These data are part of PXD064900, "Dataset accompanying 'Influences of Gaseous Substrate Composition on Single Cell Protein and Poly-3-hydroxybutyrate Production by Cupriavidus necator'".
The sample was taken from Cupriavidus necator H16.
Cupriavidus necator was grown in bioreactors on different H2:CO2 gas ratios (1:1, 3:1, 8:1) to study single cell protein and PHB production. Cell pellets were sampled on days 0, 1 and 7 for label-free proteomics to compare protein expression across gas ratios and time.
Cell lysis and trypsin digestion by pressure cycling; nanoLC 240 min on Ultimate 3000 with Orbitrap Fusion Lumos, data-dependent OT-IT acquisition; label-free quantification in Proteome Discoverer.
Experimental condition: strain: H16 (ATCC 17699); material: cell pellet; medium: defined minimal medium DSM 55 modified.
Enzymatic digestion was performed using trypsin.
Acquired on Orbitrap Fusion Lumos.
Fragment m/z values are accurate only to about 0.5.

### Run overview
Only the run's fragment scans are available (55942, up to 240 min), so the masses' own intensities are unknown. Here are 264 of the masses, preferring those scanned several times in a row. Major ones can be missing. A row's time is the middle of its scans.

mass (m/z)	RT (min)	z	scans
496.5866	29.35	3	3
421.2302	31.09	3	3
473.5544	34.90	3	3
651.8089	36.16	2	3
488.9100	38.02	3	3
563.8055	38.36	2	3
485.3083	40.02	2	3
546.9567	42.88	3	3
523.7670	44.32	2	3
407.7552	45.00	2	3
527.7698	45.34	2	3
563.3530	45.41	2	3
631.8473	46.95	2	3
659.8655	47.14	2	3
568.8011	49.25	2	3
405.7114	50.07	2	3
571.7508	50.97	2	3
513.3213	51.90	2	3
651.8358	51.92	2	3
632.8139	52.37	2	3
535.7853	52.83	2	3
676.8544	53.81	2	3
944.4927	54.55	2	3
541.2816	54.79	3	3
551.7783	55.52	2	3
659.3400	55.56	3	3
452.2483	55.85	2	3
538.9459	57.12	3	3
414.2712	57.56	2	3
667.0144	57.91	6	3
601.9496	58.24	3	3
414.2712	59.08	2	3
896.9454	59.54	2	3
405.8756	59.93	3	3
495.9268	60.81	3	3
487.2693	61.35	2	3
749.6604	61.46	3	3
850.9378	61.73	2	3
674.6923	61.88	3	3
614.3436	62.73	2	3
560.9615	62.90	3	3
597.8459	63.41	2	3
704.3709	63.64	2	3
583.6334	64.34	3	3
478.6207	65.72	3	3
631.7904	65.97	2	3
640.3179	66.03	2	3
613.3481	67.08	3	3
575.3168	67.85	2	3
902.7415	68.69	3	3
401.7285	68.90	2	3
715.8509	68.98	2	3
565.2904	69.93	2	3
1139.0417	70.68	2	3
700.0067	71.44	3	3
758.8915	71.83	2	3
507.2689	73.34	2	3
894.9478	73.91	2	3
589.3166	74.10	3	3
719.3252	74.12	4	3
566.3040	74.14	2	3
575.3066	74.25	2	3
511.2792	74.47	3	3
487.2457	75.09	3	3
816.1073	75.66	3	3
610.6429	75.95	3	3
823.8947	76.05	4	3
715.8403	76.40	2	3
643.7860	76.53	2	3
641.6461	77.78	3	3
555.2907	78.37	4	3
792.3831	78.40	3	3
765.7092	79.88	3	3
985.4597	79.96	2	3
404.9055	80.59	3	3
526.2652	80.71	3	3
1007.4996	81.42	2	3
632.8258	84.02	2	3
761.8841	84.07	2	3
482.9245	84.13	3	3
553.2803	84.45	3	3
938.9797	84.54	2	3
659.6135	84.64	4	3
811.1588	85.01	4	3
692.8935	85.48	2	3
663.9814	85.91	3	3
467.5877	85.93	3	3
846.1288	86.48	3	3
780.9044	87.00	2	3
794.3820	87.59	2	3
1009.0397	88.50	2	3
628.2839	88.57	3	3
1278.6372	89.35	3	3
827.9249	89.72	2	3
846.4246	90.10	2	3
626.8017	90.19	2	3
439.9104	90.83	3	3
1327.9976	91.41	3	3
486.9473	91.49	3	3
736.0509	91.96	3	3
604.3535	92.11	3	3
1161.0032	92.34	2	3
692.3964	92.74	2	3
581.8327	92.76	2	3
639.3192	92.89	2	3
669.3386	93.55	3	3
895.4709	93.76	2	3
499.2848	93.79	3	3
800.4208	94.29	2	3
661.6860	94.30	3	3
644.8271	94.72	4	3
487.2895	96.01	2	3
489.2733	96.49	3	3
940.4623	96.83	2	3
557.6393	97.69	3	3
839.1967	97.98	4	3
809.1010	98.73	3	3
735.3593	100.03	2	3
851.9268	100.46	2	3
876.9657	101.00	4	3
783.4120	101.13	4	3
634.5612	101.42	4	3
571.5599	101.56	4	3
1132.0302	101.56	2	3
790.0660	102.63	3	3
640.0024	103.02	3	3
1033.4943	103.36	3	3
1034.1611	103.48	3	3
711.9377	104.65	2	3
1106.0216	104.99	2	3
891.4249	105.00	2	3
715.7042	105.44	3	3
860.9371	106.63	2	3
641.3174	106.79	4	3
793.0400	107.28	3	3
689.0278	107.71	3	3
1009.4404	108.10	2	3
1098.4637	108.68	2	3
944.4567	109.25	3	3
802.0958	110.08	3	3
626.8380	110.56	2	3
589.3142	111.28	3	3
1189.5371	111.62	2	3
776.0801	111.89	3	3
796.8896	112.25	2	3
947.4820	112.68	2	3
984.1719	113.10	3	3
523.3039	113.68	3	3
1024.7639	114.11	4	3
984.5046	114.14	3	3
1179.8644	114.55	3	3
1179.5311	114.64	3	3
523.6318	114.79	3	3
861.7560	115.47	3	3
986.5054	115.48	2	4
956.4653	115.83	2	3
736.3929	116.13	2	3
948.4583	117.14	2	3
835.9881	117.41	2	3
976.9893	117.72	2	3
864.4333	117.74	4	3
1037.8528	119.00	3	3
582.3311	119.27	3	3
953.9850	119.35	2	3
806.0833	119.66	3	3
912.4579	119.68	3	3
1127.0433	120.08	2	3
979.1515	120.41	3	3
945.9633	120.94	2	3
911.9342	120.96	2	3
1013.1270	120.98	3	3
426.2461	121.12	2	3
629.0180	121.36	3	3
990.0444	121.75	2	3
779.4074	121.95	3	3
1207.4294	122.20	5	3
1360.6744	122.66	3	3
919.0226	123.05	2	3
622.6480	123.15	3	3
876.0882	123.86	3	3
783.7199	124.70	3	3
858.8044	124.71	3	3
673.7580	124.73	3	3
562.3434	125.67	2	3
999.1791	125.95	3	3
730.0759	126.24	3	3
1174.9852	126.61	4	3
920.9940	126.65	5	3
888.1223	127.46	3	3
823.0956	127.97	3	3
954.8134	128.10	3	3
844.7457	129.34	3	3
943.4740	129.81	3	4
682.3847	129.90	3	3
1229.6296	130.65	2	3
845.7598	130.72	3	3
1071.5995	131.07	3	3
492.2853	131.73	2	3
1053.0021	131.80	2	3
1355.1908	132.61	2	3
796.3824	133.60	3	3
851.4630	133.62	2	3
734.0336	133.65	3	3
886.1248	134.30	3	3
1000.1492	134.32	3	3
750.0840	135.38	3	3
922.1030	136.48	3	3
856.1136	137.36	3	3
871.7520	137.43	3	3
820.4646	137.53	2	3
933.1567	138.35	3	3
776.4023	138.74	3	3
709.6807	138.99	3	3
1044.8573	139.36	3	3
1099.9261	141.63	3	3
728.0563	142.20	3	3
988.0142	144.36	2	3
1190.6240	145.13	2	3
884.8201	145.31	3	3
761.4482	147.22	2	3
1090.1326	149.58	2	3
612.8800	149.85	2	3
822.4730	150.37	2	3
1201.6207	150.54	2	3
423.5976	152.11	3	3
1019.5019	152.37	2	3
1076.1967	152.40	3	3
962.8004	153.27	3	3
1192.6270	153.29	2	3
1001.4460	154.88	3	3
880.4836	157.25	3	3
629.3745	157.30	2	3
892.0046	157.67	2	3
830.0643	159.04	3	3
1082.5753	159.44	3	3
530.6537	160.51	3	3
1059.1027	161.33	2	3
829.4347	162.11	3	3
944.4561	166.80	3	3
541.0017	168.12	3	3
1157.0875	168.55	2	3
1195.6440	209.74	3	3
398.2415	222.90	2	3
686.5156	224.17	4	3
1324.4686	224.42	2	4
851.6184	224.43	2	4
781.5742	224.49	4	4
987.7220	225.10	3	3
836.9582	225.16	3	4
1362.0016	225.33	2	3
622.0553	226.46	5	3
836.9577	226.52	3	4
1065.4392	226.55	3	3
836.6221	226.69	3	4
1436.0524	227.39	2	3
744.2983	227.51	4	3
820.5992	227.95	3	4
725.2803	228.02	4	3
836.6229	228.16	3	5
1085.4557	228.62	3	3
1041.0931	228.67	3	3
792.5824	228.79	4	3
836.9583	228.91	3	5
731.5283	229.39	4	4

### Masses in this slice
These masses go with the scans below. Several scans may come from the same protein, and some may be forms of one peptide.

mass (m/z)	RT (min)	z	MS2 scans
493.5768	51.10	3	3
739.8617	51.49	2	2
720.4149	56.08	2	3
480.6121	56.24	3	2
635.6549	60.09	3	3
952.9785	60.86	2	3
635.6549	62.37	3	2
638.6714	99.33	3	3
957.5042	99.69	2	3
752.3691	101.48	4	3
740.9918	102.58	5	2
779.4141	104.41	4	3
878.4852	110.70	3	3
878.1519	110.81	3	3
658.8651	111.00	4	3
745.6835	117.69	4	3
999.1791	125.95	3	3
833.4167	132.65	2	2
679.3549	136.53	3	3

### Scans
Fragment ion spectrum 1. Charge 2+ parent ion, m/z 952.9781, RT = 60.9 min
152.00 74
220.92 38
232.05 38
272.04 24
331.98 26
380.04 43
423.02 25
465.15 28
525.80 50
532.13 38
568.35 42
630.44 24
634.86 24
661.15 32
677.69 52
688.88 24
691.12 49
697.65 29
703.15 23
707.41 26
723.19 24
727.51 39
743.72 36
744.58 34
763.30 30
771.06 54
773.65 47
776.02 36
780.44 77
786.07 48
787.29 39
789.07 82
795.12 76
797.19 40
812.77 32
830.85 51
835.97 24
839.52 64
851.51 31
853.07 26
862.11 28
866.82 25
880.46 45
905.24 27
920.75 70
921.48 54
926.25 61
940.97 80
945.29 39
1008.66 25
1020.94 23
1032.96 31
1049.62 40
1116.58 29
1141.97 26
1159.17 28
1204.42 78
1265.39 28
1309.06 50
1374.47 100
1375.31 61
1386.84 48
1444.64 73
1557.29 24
Suggested sequence: LM(ox)AEAGLSAGQVAGTGKDGR
Reliability: fairly high, 90%
Other possibilities: -
Assignments: 232.05 y2, 1116.58 y12, 1444.64 y16, 723.19 y16(2+), 331.98 b3, 532.13 y5 or b5

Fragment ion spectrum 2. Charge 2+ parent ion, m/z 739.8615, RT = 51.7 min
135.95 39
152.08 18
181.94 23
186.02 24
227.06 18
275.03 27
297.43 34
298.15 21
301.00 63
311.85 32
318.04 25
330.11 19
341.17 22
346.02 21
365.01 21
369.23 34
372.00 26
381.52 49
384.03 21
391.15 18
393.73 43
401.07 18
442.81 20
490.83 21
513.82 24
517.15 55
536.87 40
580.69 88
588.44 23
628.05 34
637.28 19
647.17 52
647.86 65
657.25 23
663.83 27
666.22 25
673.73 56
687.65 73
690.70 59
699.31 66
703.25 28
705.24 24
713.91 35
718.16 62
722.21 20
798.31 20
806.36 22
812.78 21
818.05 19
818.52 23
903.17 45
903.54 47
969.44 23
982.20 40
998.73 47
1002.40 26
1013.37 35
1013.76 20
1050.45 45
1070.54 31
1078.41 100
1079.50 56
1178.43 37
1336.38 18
Suggested sequence: NADQM(ox)SLADIEKK
Reliability: high, 99%
Other possibilities: -
Assignments: 275.03 y2, 517.15 y4, 703.25 y6, 903.54 y8, 1050.45 y9, 1178.43 y10, 647.17 y11(2+), 186.02 b2, 301.00 b3, 798.31 y7-18, 401.07 a4

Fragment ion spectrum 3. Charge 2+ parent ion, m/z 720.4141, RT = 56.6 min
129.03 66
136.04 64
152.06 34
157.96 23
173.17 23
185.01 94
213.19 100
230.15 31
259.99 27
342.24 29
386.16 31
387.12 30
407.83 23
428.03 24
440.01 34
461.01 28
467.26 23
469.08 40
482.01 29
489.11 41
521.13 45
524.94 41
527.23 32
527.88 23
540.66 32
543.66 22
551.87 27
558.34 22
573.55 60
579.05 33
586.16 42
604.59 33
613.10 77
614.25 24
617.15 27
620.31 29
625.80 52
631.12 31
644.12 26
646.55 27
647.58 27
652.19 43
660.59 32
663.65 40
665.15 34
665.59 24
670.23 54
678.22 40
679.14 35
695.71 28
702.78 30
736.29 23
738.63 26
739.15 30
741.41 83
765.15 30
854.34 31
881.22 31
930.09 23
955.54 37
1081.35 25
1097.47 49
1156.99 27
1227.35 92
Suggested sequence: ITKGDALAAAAAPAAK
Reliability: high, 99%
Other possibilities: -
Assignments: 386.16 y4, 670.23 y8, 741.41 y9, 854.34 y10, 428.03 y10(2+), 1097.47 y13, 586.16 b6, 129.03 y1-18, 558.34 a6, 527.88 b12(2+) or y6

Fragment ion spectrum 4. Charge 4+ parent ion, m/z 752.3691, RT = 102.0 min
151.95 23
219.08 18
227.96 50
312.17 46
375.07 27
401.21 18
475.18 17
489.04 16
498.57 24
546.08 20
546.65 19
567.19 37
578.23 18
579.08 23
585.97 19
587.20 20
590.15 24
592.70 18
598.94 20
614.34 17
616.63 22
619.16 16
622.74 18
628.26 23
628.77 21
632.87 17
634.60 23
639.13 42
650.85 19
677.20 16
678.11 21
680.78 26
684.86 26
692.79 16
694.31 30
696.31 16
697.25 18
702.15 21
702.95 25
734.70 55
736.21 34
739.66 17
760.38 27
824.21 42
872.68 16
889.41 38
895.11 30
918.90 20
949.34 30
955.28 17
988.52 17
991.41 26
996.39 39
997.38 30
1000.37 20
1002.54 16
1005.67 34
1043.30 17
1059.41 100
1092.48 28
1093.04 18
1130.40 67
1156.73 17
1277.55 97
Suggested sequence: DRPVVEDGQIVIRPM(ox)NYLAM(ox)SYDHR
Reliability: high, 99%
Other possibilities: -
Assignments: 312.17 y2, 590.15 y4, 677.20 y5, 824.21 y6, 895.11 y7, 949.34 y15(2+), 1005.67 y16(2+), 567.19 b5, 696.31 b6, 996.39 b9, 498.57 b9(2+), 918.90 b16(2+), 1000.37 b17(2+), 1092.48 b10-17 or b19(2+), 997.38 b9 13C

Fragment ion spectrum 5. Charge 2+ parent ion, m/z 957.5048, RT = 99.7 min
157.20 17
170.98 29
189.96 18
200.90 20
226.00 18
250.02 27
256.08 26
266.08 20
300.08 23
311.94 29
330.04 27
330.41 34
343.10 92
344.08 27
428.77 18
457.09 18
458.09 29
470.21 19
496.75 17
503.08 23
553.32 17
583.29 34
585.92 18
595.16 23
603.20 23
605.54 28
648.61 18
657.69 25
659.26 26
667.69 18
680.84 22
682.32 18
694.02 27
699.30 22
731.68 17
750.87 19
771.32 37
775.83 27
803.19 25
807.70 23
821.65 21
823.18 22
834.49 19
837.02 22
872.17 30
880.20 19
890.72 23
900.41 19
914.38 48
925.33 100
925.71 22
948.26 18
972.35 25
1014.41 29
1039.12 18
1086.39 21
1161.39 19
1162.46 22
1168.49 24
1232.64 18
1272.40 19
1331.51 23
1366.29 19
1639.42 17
Suggested sequence: EAVLGLVAM(ox)KDALEDPAR
Reliability: high, 99%
Other possibilities: -
Assignments: 343.10 y3, 458.09 y4, 771.32 y7, 1014.41 y9, 1161.39 y10, 1232.64 y11, 1331.51 y12, 200.90 b2, 300.08 b3, 470.21 b5, 583.29 b6, 682.32 b7, 900.41 b9, 948.26 p-18(2+)

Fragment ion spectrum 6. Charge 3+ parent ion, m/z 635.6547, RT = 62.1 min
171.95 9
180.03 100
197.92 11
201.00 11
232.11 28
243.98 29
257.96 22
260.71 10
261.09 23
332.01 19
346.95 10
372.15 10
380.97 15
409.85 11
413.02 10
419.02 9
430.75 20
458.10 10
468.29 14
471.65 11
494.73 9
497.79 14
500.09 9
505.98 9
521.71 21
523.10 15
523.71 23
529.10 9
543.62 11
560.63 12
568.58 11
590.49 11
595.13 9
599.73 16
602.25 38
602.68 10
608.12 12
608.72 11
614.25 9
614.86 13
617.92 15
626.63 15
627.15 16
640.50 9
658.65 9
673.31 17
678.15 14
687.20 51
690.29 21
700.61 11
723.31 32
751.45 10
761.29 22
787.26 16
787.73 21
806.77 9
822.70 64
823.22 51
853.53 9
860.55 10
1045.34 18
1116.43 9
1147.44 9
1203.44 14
Same neutral mass as scan 1, at another charge. Recurring here: scan 1's b3, y2, y12 and y16(2+).
Suggested sequence: LM(ox)AEAGLSAGQVAGTGKDGR
Reliability: high, 99%
Other possibilities: -
Assignments: 232.11 y2, 346.95 y3, 690.29 y7, 761.29 y8, 494.73 y10(2+), 1116.43 y12, 1203.44 y13, 602.25 y13(2+), 658.65 y14(2+), 723.31 y16(2+), 787.73 y17(2+), 822.70 y18(2+), 261.09 b2, 332.01 b3, 673.31 y7-17, 430.75 y9(2+) or b9(2+), 523.10 y11(2+) or b11(2+), 687.20 y15(2+) or b15(2+), 860.55 y9 or b9, 1045.34 b11 or y11

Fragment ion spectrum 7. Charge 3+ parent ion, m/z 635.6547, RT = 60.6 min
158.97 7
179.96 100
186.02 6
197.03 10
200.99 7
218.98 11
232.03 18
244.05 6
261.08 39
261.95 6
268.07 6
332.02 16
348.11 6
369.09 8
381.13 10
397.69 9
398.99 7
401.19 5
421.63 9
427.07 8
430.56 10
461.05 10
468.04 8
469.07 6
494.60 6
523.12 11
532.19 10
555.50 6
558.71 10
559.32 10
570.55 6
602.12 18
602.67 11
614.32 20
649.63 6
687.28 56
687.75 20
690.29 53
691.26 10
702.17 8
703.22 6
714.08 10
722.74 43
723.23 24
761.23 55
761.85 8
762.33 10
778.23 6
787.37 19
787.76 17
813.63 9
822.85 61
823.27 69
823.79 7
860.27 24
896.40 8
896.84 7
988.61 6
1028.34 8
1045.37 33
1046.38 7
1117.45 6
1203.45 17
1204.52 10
The same precursor as scan 6, but 2 min earlier. Recurring here: scan 6's b3, y2, y7, y8, y10(2+), y13, y13(2+) and y17(2+).
Suggested sequence: LM(ox)AEAGLSAGQVAGTGKDGR
Reliability: high, 99%
Other possibilities: -
Assignments: 232.03 y2, 532.19 y5, 690.29 y7, 761.23 y8, 381.13 y8(2+), 494.60 y10(2+), 558.71 y12(2+), 1203.45 y13, 602.12 y13(2+), 722.74 y16(2+), 787.37 y17(2+), 823.27 y18(2+), 896.40 y19(2+), 261.08 b2, 332.02 b3, 461.05 b4, 702.17 b7, 778.23 y17-18(2+), 430.56 y9(2+) or b9(2+), 523.12 y11(2+) or b11(2+), 687.28 y15(2+) or b15(2+), 860.27 b9 or y9, 1028.34 y11-17 or b11-17, 1045.37 y11 or b11, 691.26 y7 13C, 1204.52 y13 13C

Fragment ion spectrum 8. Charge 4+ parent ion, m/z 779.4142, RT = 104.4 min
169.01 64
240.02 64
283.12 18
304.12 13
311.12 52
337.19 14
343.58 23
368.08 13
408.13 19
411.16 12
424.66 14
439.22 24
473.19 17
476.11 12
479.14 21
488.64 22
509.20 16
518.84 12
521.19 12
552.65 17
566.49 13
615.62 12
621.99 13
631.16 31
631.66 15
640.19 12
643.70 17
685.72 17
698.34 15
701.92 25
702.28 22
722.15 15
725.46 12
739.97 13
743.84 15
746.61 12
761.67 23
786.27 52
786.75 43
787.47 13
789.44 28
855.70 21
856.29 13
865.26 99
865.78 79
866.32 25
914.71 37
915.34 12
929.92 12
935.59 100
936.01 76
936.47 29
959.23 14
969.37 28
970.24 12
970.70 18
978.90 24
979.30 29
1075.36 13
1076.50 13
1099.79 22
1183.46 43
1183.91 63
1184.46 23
Suggested sequence: AAPAPAAAKPALQQVSAPVDFAALGDRPEER
Reliability: fairly high, 90%
Other possibilities: -
Assignments: 304.12 y2, 631.16 y11(2+), 786.27 y14(2+), 865.26 y16(2+), 914.71 y17(2+), 979.30 y18(2+), 1099.79 y20(2+), 1183.91 y22(2+), 935.59 y27(3+), 240.02 b3, 311.12 b4, 408.13 b5, 479.14 b6

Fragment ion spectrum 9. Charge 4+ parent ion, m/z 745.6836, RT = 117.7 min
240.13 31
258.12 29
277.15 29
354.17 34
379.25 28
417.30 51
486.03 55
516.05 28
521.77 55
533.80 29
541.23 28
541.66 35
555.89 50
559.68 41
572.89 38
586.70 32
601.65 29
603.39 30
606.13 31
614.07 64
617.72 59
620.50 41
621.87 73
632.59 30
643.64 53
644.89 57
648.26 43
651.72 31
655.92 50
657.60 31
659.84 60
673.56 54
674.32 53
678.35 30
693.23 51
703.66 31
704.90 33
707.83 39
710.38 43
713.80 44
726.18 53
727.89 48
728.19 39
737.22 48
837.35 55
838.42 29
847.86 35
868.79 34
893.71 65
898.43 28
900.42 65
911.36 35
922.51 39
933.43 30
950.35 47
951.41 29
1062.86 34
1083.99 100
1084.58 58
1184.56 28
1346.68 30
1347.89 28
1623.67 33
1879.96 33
Suggested sequence: ITGGQGVTVGPILLGAAKPVHILNPQATTR
Reliability: fairly high, 90%
Other possibilities: -
Assignments: 900.42 y8, 1346.68 y12, 837.35 y16(2+), 1083.99 y21(2+), 1184.56 y23(2+), 541.23 b12(2+), 868.79 b27(3+), 258.12 y2-18, 533.80 y15-18(3+), 673.56 y6 or b15-18(2+)

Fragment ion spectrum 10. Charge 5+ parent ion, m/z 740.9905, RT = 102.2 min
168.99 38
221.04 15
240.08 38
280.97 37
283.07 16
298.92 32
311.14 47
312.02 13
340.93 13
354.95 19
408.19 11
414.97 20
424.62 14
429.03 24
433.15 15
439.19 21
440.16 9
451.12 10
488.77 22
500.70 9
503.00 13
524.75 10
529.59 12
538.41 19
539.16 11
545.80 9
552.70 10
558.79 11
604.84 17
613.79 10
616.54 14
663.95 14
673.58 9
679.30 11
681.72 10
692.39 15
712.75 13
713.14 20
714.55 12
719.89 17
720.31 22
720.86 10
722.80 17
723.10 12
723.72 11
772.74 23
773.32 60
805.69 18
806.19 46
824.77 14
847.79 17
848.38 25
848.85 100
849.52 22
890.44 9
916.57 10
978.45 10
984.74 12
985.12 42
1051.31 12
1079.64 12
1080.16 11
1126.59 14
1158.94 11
Against scan 8, this peptide measures about 586.29 Da heavier. The peaks in common include scan 8's b3, b4 and b5. Moved by the same mass, divided by the ion's charge: scan 8's y2 to 890.44 (y7 here), y14(2+) to 1079.64 (y19(2+) here).
Suggested sequence: AAPAPAAAKPALQQVSAPVDFAALGDRPEERVPM(ox)SR
Reliability: fairly high, 90%
Other possibilities: -
Assignments: 890.44 y7, 558.79 y9(2+), 723.10 y12(2+), 1079.64 y19(2+), 720.31 y19(3+), 806.19 y22(3+), 848.85 y23(3+), 985.12 y27(3+), 240.08 b3, 311.14 b4, 408.19 b5, 772.74 b17(2+) or y21(3+)

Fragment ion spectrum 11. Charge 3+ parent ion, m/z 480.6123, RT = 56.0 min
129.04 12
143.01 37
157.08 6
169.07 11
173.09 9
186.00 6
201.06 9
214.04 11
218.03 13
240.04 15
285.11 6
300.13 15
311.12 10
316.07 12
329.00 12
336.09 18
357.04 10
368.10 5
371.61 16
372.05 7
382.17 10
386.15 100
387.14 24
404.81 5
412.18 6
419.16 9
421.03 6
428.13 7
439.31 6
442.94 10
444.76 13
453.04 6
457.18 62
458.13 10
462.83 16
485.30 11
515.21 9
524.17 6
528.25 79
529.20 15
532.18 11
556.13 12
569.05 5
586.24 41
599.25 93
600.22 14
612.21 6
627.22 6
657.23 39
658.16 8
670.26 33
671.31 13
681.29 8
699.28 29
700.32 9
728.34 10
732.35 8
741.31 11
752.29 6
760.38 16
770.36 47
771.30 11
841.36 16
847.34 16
Same neutral mass as scan 3, in a different charge state. Shared peaks include that scan's b6, y4, y8, y9 and y10(2+).
Suggested sequence: ITKGDALAAAAAPAAK
Reliability: high, 99%
Other possibilities: -
Assignments: 218.03 y2, 386.15 y4, 457.18 y5, 528.25 y6, 599.25 y7, 300.13 y7(2+), 670.26 y8, 336.09 y8(2+), 741.31 y9, 371.61 y9(2+), 428.13 y10(2+), 515.21 b5, 586.24 b6, 699.28 b7, 770.36 b8, 841.36 b9, 421.03 b9(2+), 612.21 b14(2+), 129.04 y1-18, 368.10 y4-18, 382.17 b4-18, 681.29 b7-18, 752.29 b8-18, 412.18 b9-18(2+), 201.06 y2-17 or b4(2+), 387.14 y4 13C, 458.13 y5 13C, 529.20 y6 13C, 600.22 y7 13C, 671.31 y8 13C, 700.32 b7 13C, 771.30 b8 13C

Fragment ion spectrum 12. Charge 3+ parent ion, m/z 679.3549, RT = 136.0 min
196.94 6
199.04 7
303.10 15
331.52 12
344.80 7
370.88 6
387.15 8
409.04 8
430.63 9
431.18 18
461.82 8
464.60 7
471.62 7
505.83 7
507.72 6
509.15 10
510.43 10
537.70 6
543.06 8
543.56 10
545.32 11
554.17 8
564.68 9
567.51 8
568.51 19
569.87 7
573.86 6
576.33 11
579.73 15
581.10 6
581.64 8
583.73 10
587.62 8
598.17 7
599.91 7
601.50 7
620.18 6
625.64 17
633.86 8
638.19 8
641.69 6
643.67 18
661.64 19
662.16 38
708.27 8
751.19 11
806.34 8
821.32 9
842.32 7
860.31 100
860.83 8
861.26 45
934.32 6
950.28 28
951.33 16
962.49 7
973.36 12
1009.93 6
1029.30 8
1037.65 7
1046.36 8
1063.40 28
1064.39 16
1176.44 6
Suggested sequence: ELKFGPDYIIPTPFDQR
Reliability: fairly high, 90%
Other possibilities: -
Assignments: 303.10 y2, 662.16 y5, 331.52 y5(2+), 860.31 y7, 430.63 y7(2+), 973.36 y8, 543.56 y9(2+), 625.64 y10(2+), 950.28 b8, 1063.40 b9, 1176.44 b10, 842.32 y7-18, 1046.36 b9-17, 579.73 b10-18(2+), 951.33 b8 13C, 1064.39 b9 13C

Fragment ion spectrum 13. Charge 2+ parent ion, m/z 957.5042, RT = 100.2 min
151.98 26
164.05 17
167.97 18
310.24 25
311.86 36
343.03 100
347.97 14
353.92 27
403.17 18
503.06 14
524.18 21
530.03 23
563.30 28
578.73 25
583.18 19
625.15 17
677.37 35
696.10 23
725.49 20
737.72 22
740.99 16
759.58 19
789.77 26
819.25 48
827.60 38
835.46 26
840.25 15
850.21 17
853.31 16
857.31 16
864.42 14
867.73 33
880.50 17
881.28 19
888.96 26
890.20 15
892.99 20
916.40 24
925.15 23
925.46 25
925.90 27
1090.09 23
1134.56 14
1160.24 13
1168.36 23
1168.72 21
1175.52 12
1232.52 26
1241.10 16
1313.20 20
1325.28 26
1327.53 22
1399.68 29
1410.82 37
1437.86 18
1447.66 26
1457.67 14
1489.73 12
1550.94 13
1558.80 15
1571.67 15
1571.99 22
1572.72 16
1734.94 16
Same precursor as scan 5. Shared peaks include that scan's b6, y3 and y11.
Suggested sequence: EAVLGLVAM(ox)KDALEDPAR
Reliability: fairly high, 90%
Other possibilities: -
Assignments: 343.03 y3, 1232.52 y11, 892.99 y17(2+), 583.18 b6, 1327.53 b13, 1571.99 b15, 725.49 a8

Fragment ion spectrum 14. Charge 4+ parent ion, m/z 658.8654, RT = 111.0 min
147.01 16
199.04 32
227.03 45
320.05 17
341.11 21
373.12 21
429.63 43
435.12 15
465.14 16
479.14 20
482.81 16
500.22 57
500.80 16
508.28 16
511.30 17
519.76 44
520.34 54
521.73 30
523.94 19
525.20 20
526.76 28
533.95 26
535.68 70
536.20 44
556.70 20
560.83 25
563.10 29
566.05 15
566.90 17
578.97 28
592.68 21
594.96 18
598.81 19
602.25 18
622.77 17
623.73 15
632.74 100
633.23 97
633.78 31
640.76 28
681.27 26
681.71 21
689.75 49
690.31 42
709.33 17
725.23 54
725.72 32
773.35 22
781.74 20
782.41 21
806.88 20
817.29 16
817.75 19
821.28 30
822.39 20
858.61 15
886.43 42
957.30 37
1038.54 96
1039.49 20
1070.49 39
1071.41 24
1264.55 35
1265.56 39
Suggested sequence: TM(ox)ADKPIILALANPEPEIRPEVAK
Reliability: high, 99%
Other possibilities: -
Assignments: 147.01 y1, 1038.54 y9, 519.76 y9(2+), 1264.55 y11, 632.74 y11(2+), 689.75 y12(2+), 725.23 y13(2+), 782.41 y14(2+), 521.73 y14(3+), 817.75 y15(2+), 320.05 b3, 435.12 b4, 563.10 b5, 886.43 b8, 500.22 b9(2+), 1070.49 b10, 535.68 b10(2+), 525.20 y5-18, 1039.49 y9 13C, 1071.41 b10 13C

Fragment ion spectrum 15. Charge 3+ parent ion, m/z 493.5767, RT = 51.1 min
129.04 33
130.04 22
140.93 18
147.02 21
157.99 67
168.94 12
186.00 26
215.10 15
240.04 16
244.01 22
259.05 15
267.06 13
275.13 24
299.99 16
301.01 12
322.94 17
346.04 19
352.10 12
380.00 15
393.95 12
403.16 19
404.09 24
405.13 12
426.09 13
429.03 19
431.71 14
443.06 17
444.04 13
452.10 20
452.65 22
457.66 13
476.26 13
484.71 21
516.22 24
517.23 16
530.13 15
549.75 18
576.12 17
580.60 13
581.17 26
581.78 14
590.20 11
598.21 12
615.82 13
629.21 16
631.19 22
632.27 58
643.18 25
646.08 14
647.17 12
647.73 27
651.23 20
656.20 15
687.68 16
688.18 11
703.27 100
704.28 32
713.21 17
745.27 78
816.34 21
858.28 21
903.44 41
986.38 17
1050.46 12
The same neutral mass as scan 2, in a different charge state. The peaks in common include scan 2's b2, y2, y4, y6, y8 and y9.
Suggested sequence: NADQM(ox)SLADIEKK
Reliability: high, 99%
Other possibilities: -
Assignments: 147.02 y1, 275.13 y2, 404.09 y3, 517.23 y4, 259.05 y4(2+), 632.27 y5, 703.27 y6, 352.10 y6(2+), 816.34 y7, 903.44 y8, 452.65 y8(2+), 1050.46 y9, 590.20 y10(2+), 647.73 y11(2+), 186.00 b2, 429.03 b4, 576.12 b5, 129.04 y1-18, 168.94 b2-17, 157.99 a2, 704.28 y6 13C

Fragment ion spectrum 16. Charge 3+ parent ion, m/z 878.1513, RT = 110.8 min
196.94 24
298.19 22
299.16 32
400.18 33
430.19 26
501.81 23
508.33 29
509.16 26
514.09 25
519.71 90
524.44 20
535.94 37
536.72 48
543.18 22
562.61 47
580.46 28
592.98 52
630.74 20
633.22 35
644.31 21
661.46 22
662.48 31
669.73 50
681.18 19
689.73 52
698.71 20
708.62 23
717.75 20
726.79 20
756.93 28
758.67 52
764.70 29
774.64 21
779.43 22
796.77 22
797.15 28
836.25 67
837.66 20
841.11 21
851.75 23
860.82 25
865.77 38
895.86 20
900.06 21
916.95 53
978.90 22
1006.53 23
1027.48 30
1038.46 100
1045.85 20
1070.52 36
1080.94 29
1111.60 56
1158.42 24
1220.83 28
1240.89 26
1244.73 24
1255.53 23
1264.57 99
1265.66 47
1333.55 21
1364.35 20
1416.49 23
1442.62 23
Same neutral mass as scan 14, at another charge and at about the same time. Recurring here: that scan's b10, b10(2+), y9, y9(2+), y11 and y12(2+).
Suggested sequence: TM(ox)ADKPIILALANPEPEIRPEVAK
Reliability: fairly high, 90%
Other possibilities: -
Assignments: 543.18 y5, 1038.46 y9, 519.71 y9(2+), 1264.57 y11, 689.73 y12(2+), 1070.52 b10, 535.94 b10(2+), 1045.85 b19(2+), 1158.42 b21(2+), 299.16 y3-18, 1265.66 y11 13C

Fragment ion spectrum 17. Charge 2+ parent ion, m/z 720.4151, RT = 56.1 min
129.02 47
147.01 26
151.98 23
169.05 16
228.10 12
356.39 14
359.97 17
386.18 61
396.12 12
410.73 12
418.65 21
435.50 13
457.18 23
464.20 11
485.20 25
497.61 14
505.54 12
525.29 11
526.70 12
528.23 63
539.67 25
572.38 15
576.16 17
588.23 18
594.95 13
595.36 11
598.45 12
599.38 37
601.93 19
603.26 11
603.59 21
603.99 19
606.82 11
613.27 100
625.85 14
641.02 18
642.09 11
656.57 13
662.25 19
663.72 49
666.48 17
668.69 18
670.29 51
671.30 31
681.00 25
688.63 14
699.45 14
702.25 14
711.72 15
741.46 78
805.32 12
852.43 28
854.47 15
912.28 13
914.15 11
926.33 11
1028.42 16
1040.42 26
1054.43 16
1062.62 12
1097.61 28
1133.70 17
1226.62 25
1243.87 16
Same neutral mass as scan 11, in a different charge state and at about the same time. Recurring here: that scan's b7, y4, y5, y6, y7, y8 and y9.
Suggested sequence: ITKGDALAAAAAPAAK
Reliability: high, 99%
Other possibilities: -
Assignments: 147.01 y1, 386.18 y4, 457.18 y5, 528.23 y6, 599.38 y7, 670.29 y8, 741.46 y9, 854.47 y10, 1040.42 y12, 1097.61 y13, 613.27 y14(2+), 663.72 y15(2+), 699.45 b7, 1054.43 b12, 129.02 y1-18

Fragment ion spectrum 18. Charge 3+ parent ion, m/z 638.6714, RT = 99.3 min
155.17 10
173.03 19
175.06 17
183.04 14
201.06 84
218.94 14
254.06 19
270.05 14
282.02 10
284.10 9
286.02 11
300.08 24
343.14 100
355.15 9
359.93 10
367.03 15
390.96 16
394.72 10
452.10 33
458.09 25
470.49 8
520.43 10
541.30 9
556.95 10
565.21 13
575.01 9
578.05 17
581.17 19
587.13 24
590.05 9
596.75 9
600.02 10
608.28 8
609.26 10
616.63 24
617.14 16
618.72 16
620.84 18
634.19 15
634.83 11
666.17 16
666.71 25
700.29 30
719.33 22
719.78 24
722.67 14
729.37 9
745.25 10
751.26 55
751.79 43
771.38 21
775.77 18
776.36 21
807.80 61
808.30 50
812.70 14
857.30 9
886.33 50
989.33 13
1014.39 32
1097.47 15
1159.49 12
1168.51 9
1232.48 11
Same neutral mass as scan 5, in a different charge state and at about the same time. Recurring here: that scan's b2, b3, y3, y4, y7, y9 and y11.
Suggested sequence: EAVLGLVAM(ox)KDALEDPAR
Reliability: high, 99%
Other possibilities: -
Assignments: 175.06 y1, 343.14 y3, 458.09 y4, 587.13 y5, 700.29 y6, 771.38 y7, 886.33 y8, 1014.39 y9, 581.17 y10(2+), 1232.48 y11, 616.63 y11(2+), 666.17 y12(2+), 722.67 y13(2+), 751.26 y14(2+), 807.80 y15(2+), 857.30 y16(2+), 201.06 b2, 300.08 b3, 729.37 b14(2+), 183.04 b2-18, 452.10 b5-18, 719.78 b14-18(2+), 173.03 a2

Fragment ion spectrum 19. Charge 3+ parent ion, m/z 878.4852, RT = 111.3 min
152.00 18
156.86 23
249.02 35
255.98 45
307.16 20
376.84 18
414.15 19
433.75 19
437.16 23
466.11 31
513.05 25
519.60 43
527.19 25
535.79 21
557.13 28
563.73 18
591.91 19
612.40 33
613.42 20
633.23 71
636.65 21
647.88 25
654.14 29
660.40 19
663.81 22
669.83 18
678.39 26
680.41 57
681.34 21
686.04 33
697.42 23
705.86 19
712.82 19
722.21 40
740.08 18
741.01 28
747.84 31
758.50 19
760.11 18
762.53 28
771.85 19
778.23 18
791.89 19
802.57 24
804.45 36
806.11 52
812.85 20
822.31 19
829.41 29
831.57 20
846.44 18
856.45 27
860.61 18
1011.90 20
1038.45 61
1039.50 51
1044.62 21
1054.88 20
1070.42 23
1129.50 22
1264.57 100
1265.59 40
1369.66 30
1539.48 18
Suggested sequence: TM(ox)ADKPIILALANPEPEIRPEVAK selected as M+1
Reliability: low, 50%
Other possibilities: something else (low, 50%)
Assignments: 1038.45 y9, 519.60 y9(2+), 1264.57 y11, 633.23 y11(2+), 771.85 y21(3+), 249.02 b2, 660.40 b6, 1070.42 b10, 535.79 b10(2+), 846.44 b16(2+), 697.42 b19(3+), 806.11 b22(3+), 1265.59 y11 13C

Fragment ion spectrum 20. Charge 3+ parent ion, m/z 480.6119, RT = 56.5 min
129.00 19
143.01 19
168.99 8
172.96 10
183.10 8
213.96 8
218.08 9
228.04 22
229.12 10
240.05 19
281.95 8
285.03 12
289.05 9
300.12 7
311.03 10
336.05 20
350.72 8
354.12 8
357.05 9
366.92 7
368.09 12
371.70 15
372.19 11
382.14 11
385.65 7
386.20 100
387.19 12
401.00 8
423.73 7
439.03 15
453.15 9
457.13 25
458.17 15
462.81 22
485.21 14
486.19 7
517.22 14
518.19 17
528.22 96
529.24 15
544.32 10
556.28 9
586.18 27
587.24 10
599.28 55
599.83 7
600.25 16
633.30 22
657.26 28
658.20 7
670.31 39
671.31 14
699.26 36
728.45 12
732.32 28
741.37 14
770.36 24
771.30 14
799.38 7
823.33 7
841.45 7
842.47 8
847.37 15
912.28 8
Same neutral mass as scan 3, at another charge and at about the same time. Recurring here: that scan's b6, y4, y8 and y9.
Suggested sequence: ITKGDALAAAAAPAAK
Reliability: high, 99%
Other possibilities: -
Assignments: 218.08 y2, 289.05 y3, 386.20 y4, 457.13 y5, 528.22 y6, 599.28 y7, 300.12 y7(2+), 670.31 y8, 741.37 y9, 586.18 b6, 699.26 b7, 770.36 b8, 385.65 b8(2+), 841.45 b9, 129.00 y1-18, 382.14 b4-18, 823.33 b9-18, 372.19 a4, 387.19 y4 13C, 529.24 y6 13C, 587.24 b6 13C, 671.31 y8 13C, 771.30 b8 13C

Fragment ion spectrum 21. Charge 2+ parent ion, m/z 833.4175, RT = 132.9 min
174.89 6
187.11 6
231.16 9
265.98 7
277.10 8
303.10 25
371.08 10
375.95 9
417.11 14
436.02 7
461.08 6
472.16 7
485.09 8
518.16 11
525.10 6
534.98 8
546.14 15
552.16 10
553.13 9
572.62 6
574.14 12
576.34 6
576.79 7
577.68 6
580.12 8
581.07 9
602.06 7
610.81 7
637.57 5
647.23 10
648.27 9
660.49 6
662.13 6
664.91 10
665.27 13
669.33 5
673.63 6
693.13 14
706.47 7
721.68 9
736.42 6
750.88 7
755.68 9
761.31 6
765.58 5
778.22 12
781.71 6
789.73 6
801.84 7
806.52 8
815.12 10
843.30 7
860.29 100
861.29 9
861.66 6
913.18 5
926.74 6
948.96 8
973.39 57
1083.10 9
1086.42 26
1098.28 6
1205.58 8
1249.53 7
Relative to scan 12, this peptide measures about 370.22 Da lighter. Shared peaks include that scan's y2, y5, y7 and y8. Moved by the same mass: scan 12's b8 to 580.12 (b5 here), b9 to 693.13 (b6 here).
Suggested sequence: FGPDYIIPTPFDQR
Reliability: high, 99%
Other possibilities: -
Assignments: 174.89 y1, 303.10 y2, 662.13 y5, 860.29 y7, 973.39 y8, 1086.42 y9, 1249.53 y10, 417.11 b4, 580.12 b5, 693.13 b6, 843.30 y7-17, 187.11 b2-18, 552.16 a5, 665.27 a6, 861.29 y7 13C

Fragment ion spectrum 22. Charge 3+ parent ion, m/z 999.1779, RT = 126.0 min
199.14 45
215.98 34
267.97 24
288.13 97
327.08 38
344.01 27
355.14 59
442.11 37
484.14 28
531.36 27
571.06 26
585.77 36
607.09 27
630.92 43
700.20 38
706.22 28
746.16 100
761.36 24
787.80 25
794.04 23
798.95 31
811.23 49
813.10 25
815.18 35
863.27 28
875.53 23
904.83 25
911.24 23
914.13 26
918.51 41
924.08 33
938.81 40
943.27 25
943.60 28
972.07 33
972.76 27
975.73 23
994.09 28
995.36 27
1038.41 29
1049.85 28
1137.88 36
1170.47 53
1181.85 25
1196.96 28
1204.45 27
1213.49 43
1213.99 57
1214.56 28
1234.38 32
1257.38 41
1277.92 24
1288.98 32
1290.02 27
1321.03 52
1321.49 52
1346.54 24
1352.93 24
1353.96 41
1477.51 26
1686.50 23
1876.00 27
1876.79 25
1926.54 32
Suggested sequence: LLQSQSTNAILTTFNEVNM(ox)KPVM(ox)DLR
Reliability: fairly high, 90%
Other possibilities: -
Assignments: 288.13 y2, 746.16 y6, 1234.38 y10, 1477.51 y12, 813.10 y13(2+), 863.27 y14(2+), 914.13 y15(2+), 1170.47 y20(2+), 1213.99 y21(2+), 1277.92 y22(2+), 1321.49 y23(2+), 924.08 y24(3+), 355.14 b3, 442.11 b4, 943.60 b9, 1346.54 y11-17, 904.83 y15-18(2+), 1204.45 y21-18(2+), 1038.41 b10-18, 199.14 a2, 327.08 a3

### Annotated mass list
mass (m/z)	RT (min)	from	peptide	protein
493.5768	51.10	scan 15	NADQM(ox)SLADIEKK	sucB
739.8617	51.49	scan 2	NADQM(ox)SLADIEKK	sucB
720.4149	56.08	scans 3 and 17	ITKGDALAAAAAPAAK	sucB
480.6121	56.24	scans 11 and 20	ITKGDALAAAAAPAAK	sucB
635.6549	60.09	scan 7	LM(ox)AEAGLSAGQVAGTGKDGR	sucB
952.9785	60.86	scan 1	LM(ox)AEAGLSAGQVAGTGKDGR	sucB
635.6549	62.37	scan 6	LM(ox)AEAGLSAGQVAGTGKDGR	sucB
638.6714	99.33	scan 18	EAVLGLVAM(ox)KDALEDPAR	sucB
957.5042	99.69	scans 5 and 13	EAVLGLVAM(ox)KDALEDPAR	sucB
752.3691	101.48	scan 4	DRPVVEDGQIVIRPM(ox)NYLAM(ox)SYDHR	sucB
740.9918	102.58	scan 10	AAPAPAAAKPALQQVSAPVDFAALGDRPEERVPM(ox)SR	sucB
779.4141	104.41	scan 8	AAPAPAAAKPALQQVSAPVDFAALGDRPEER	sucB
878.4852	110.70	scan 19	TM(ox)ADKPIILALANPEPEIRPEVAK selected as M+1 (uncertain)	maeB, if the peptide is right
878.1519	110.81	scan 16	TM(ox)ADKPIILALANPEPEIRPEVAK	maeB
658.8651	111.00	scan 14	TM(ox)ADKPIILALANPEPEIRPEVAK	maeB
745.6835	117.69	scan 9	ITGGQGVTVGPILLGAAKPVHILNPQATTR	maeB
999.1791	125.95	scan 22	LLQSQSTNAILTTFNEVNM(ox)KPVM(ox)DLR	sucB
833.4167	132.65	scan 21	FGPDYIIPTPFDQR	maeB
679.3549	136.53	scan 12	ELKFGPDYIIPTPFDQR	maeB

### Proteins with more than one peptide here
- Scans 1, 2, 3, 4, 5, 6, 7, 8, 10, 11, 13, 15, 17, 18, 20 and 22: 8 peptides of Dihydrolipoyllysine-residue succinyltransferase component of 2-oxoglutarate dehydrogenase complex (sucB, P52993). These scans cover residues 123-194, 203-228, 297-309, 364-388 and 394-411 of its 416 residues.
- Scans 9, 12, 14, 16 and 21: 4 peptides of Malic enzyme (NADP) (maeB, Q0KCX7). These scans cover residues 291-314, 386-402 and 727-756 of its 773 residues. Scan 19 may belong here too.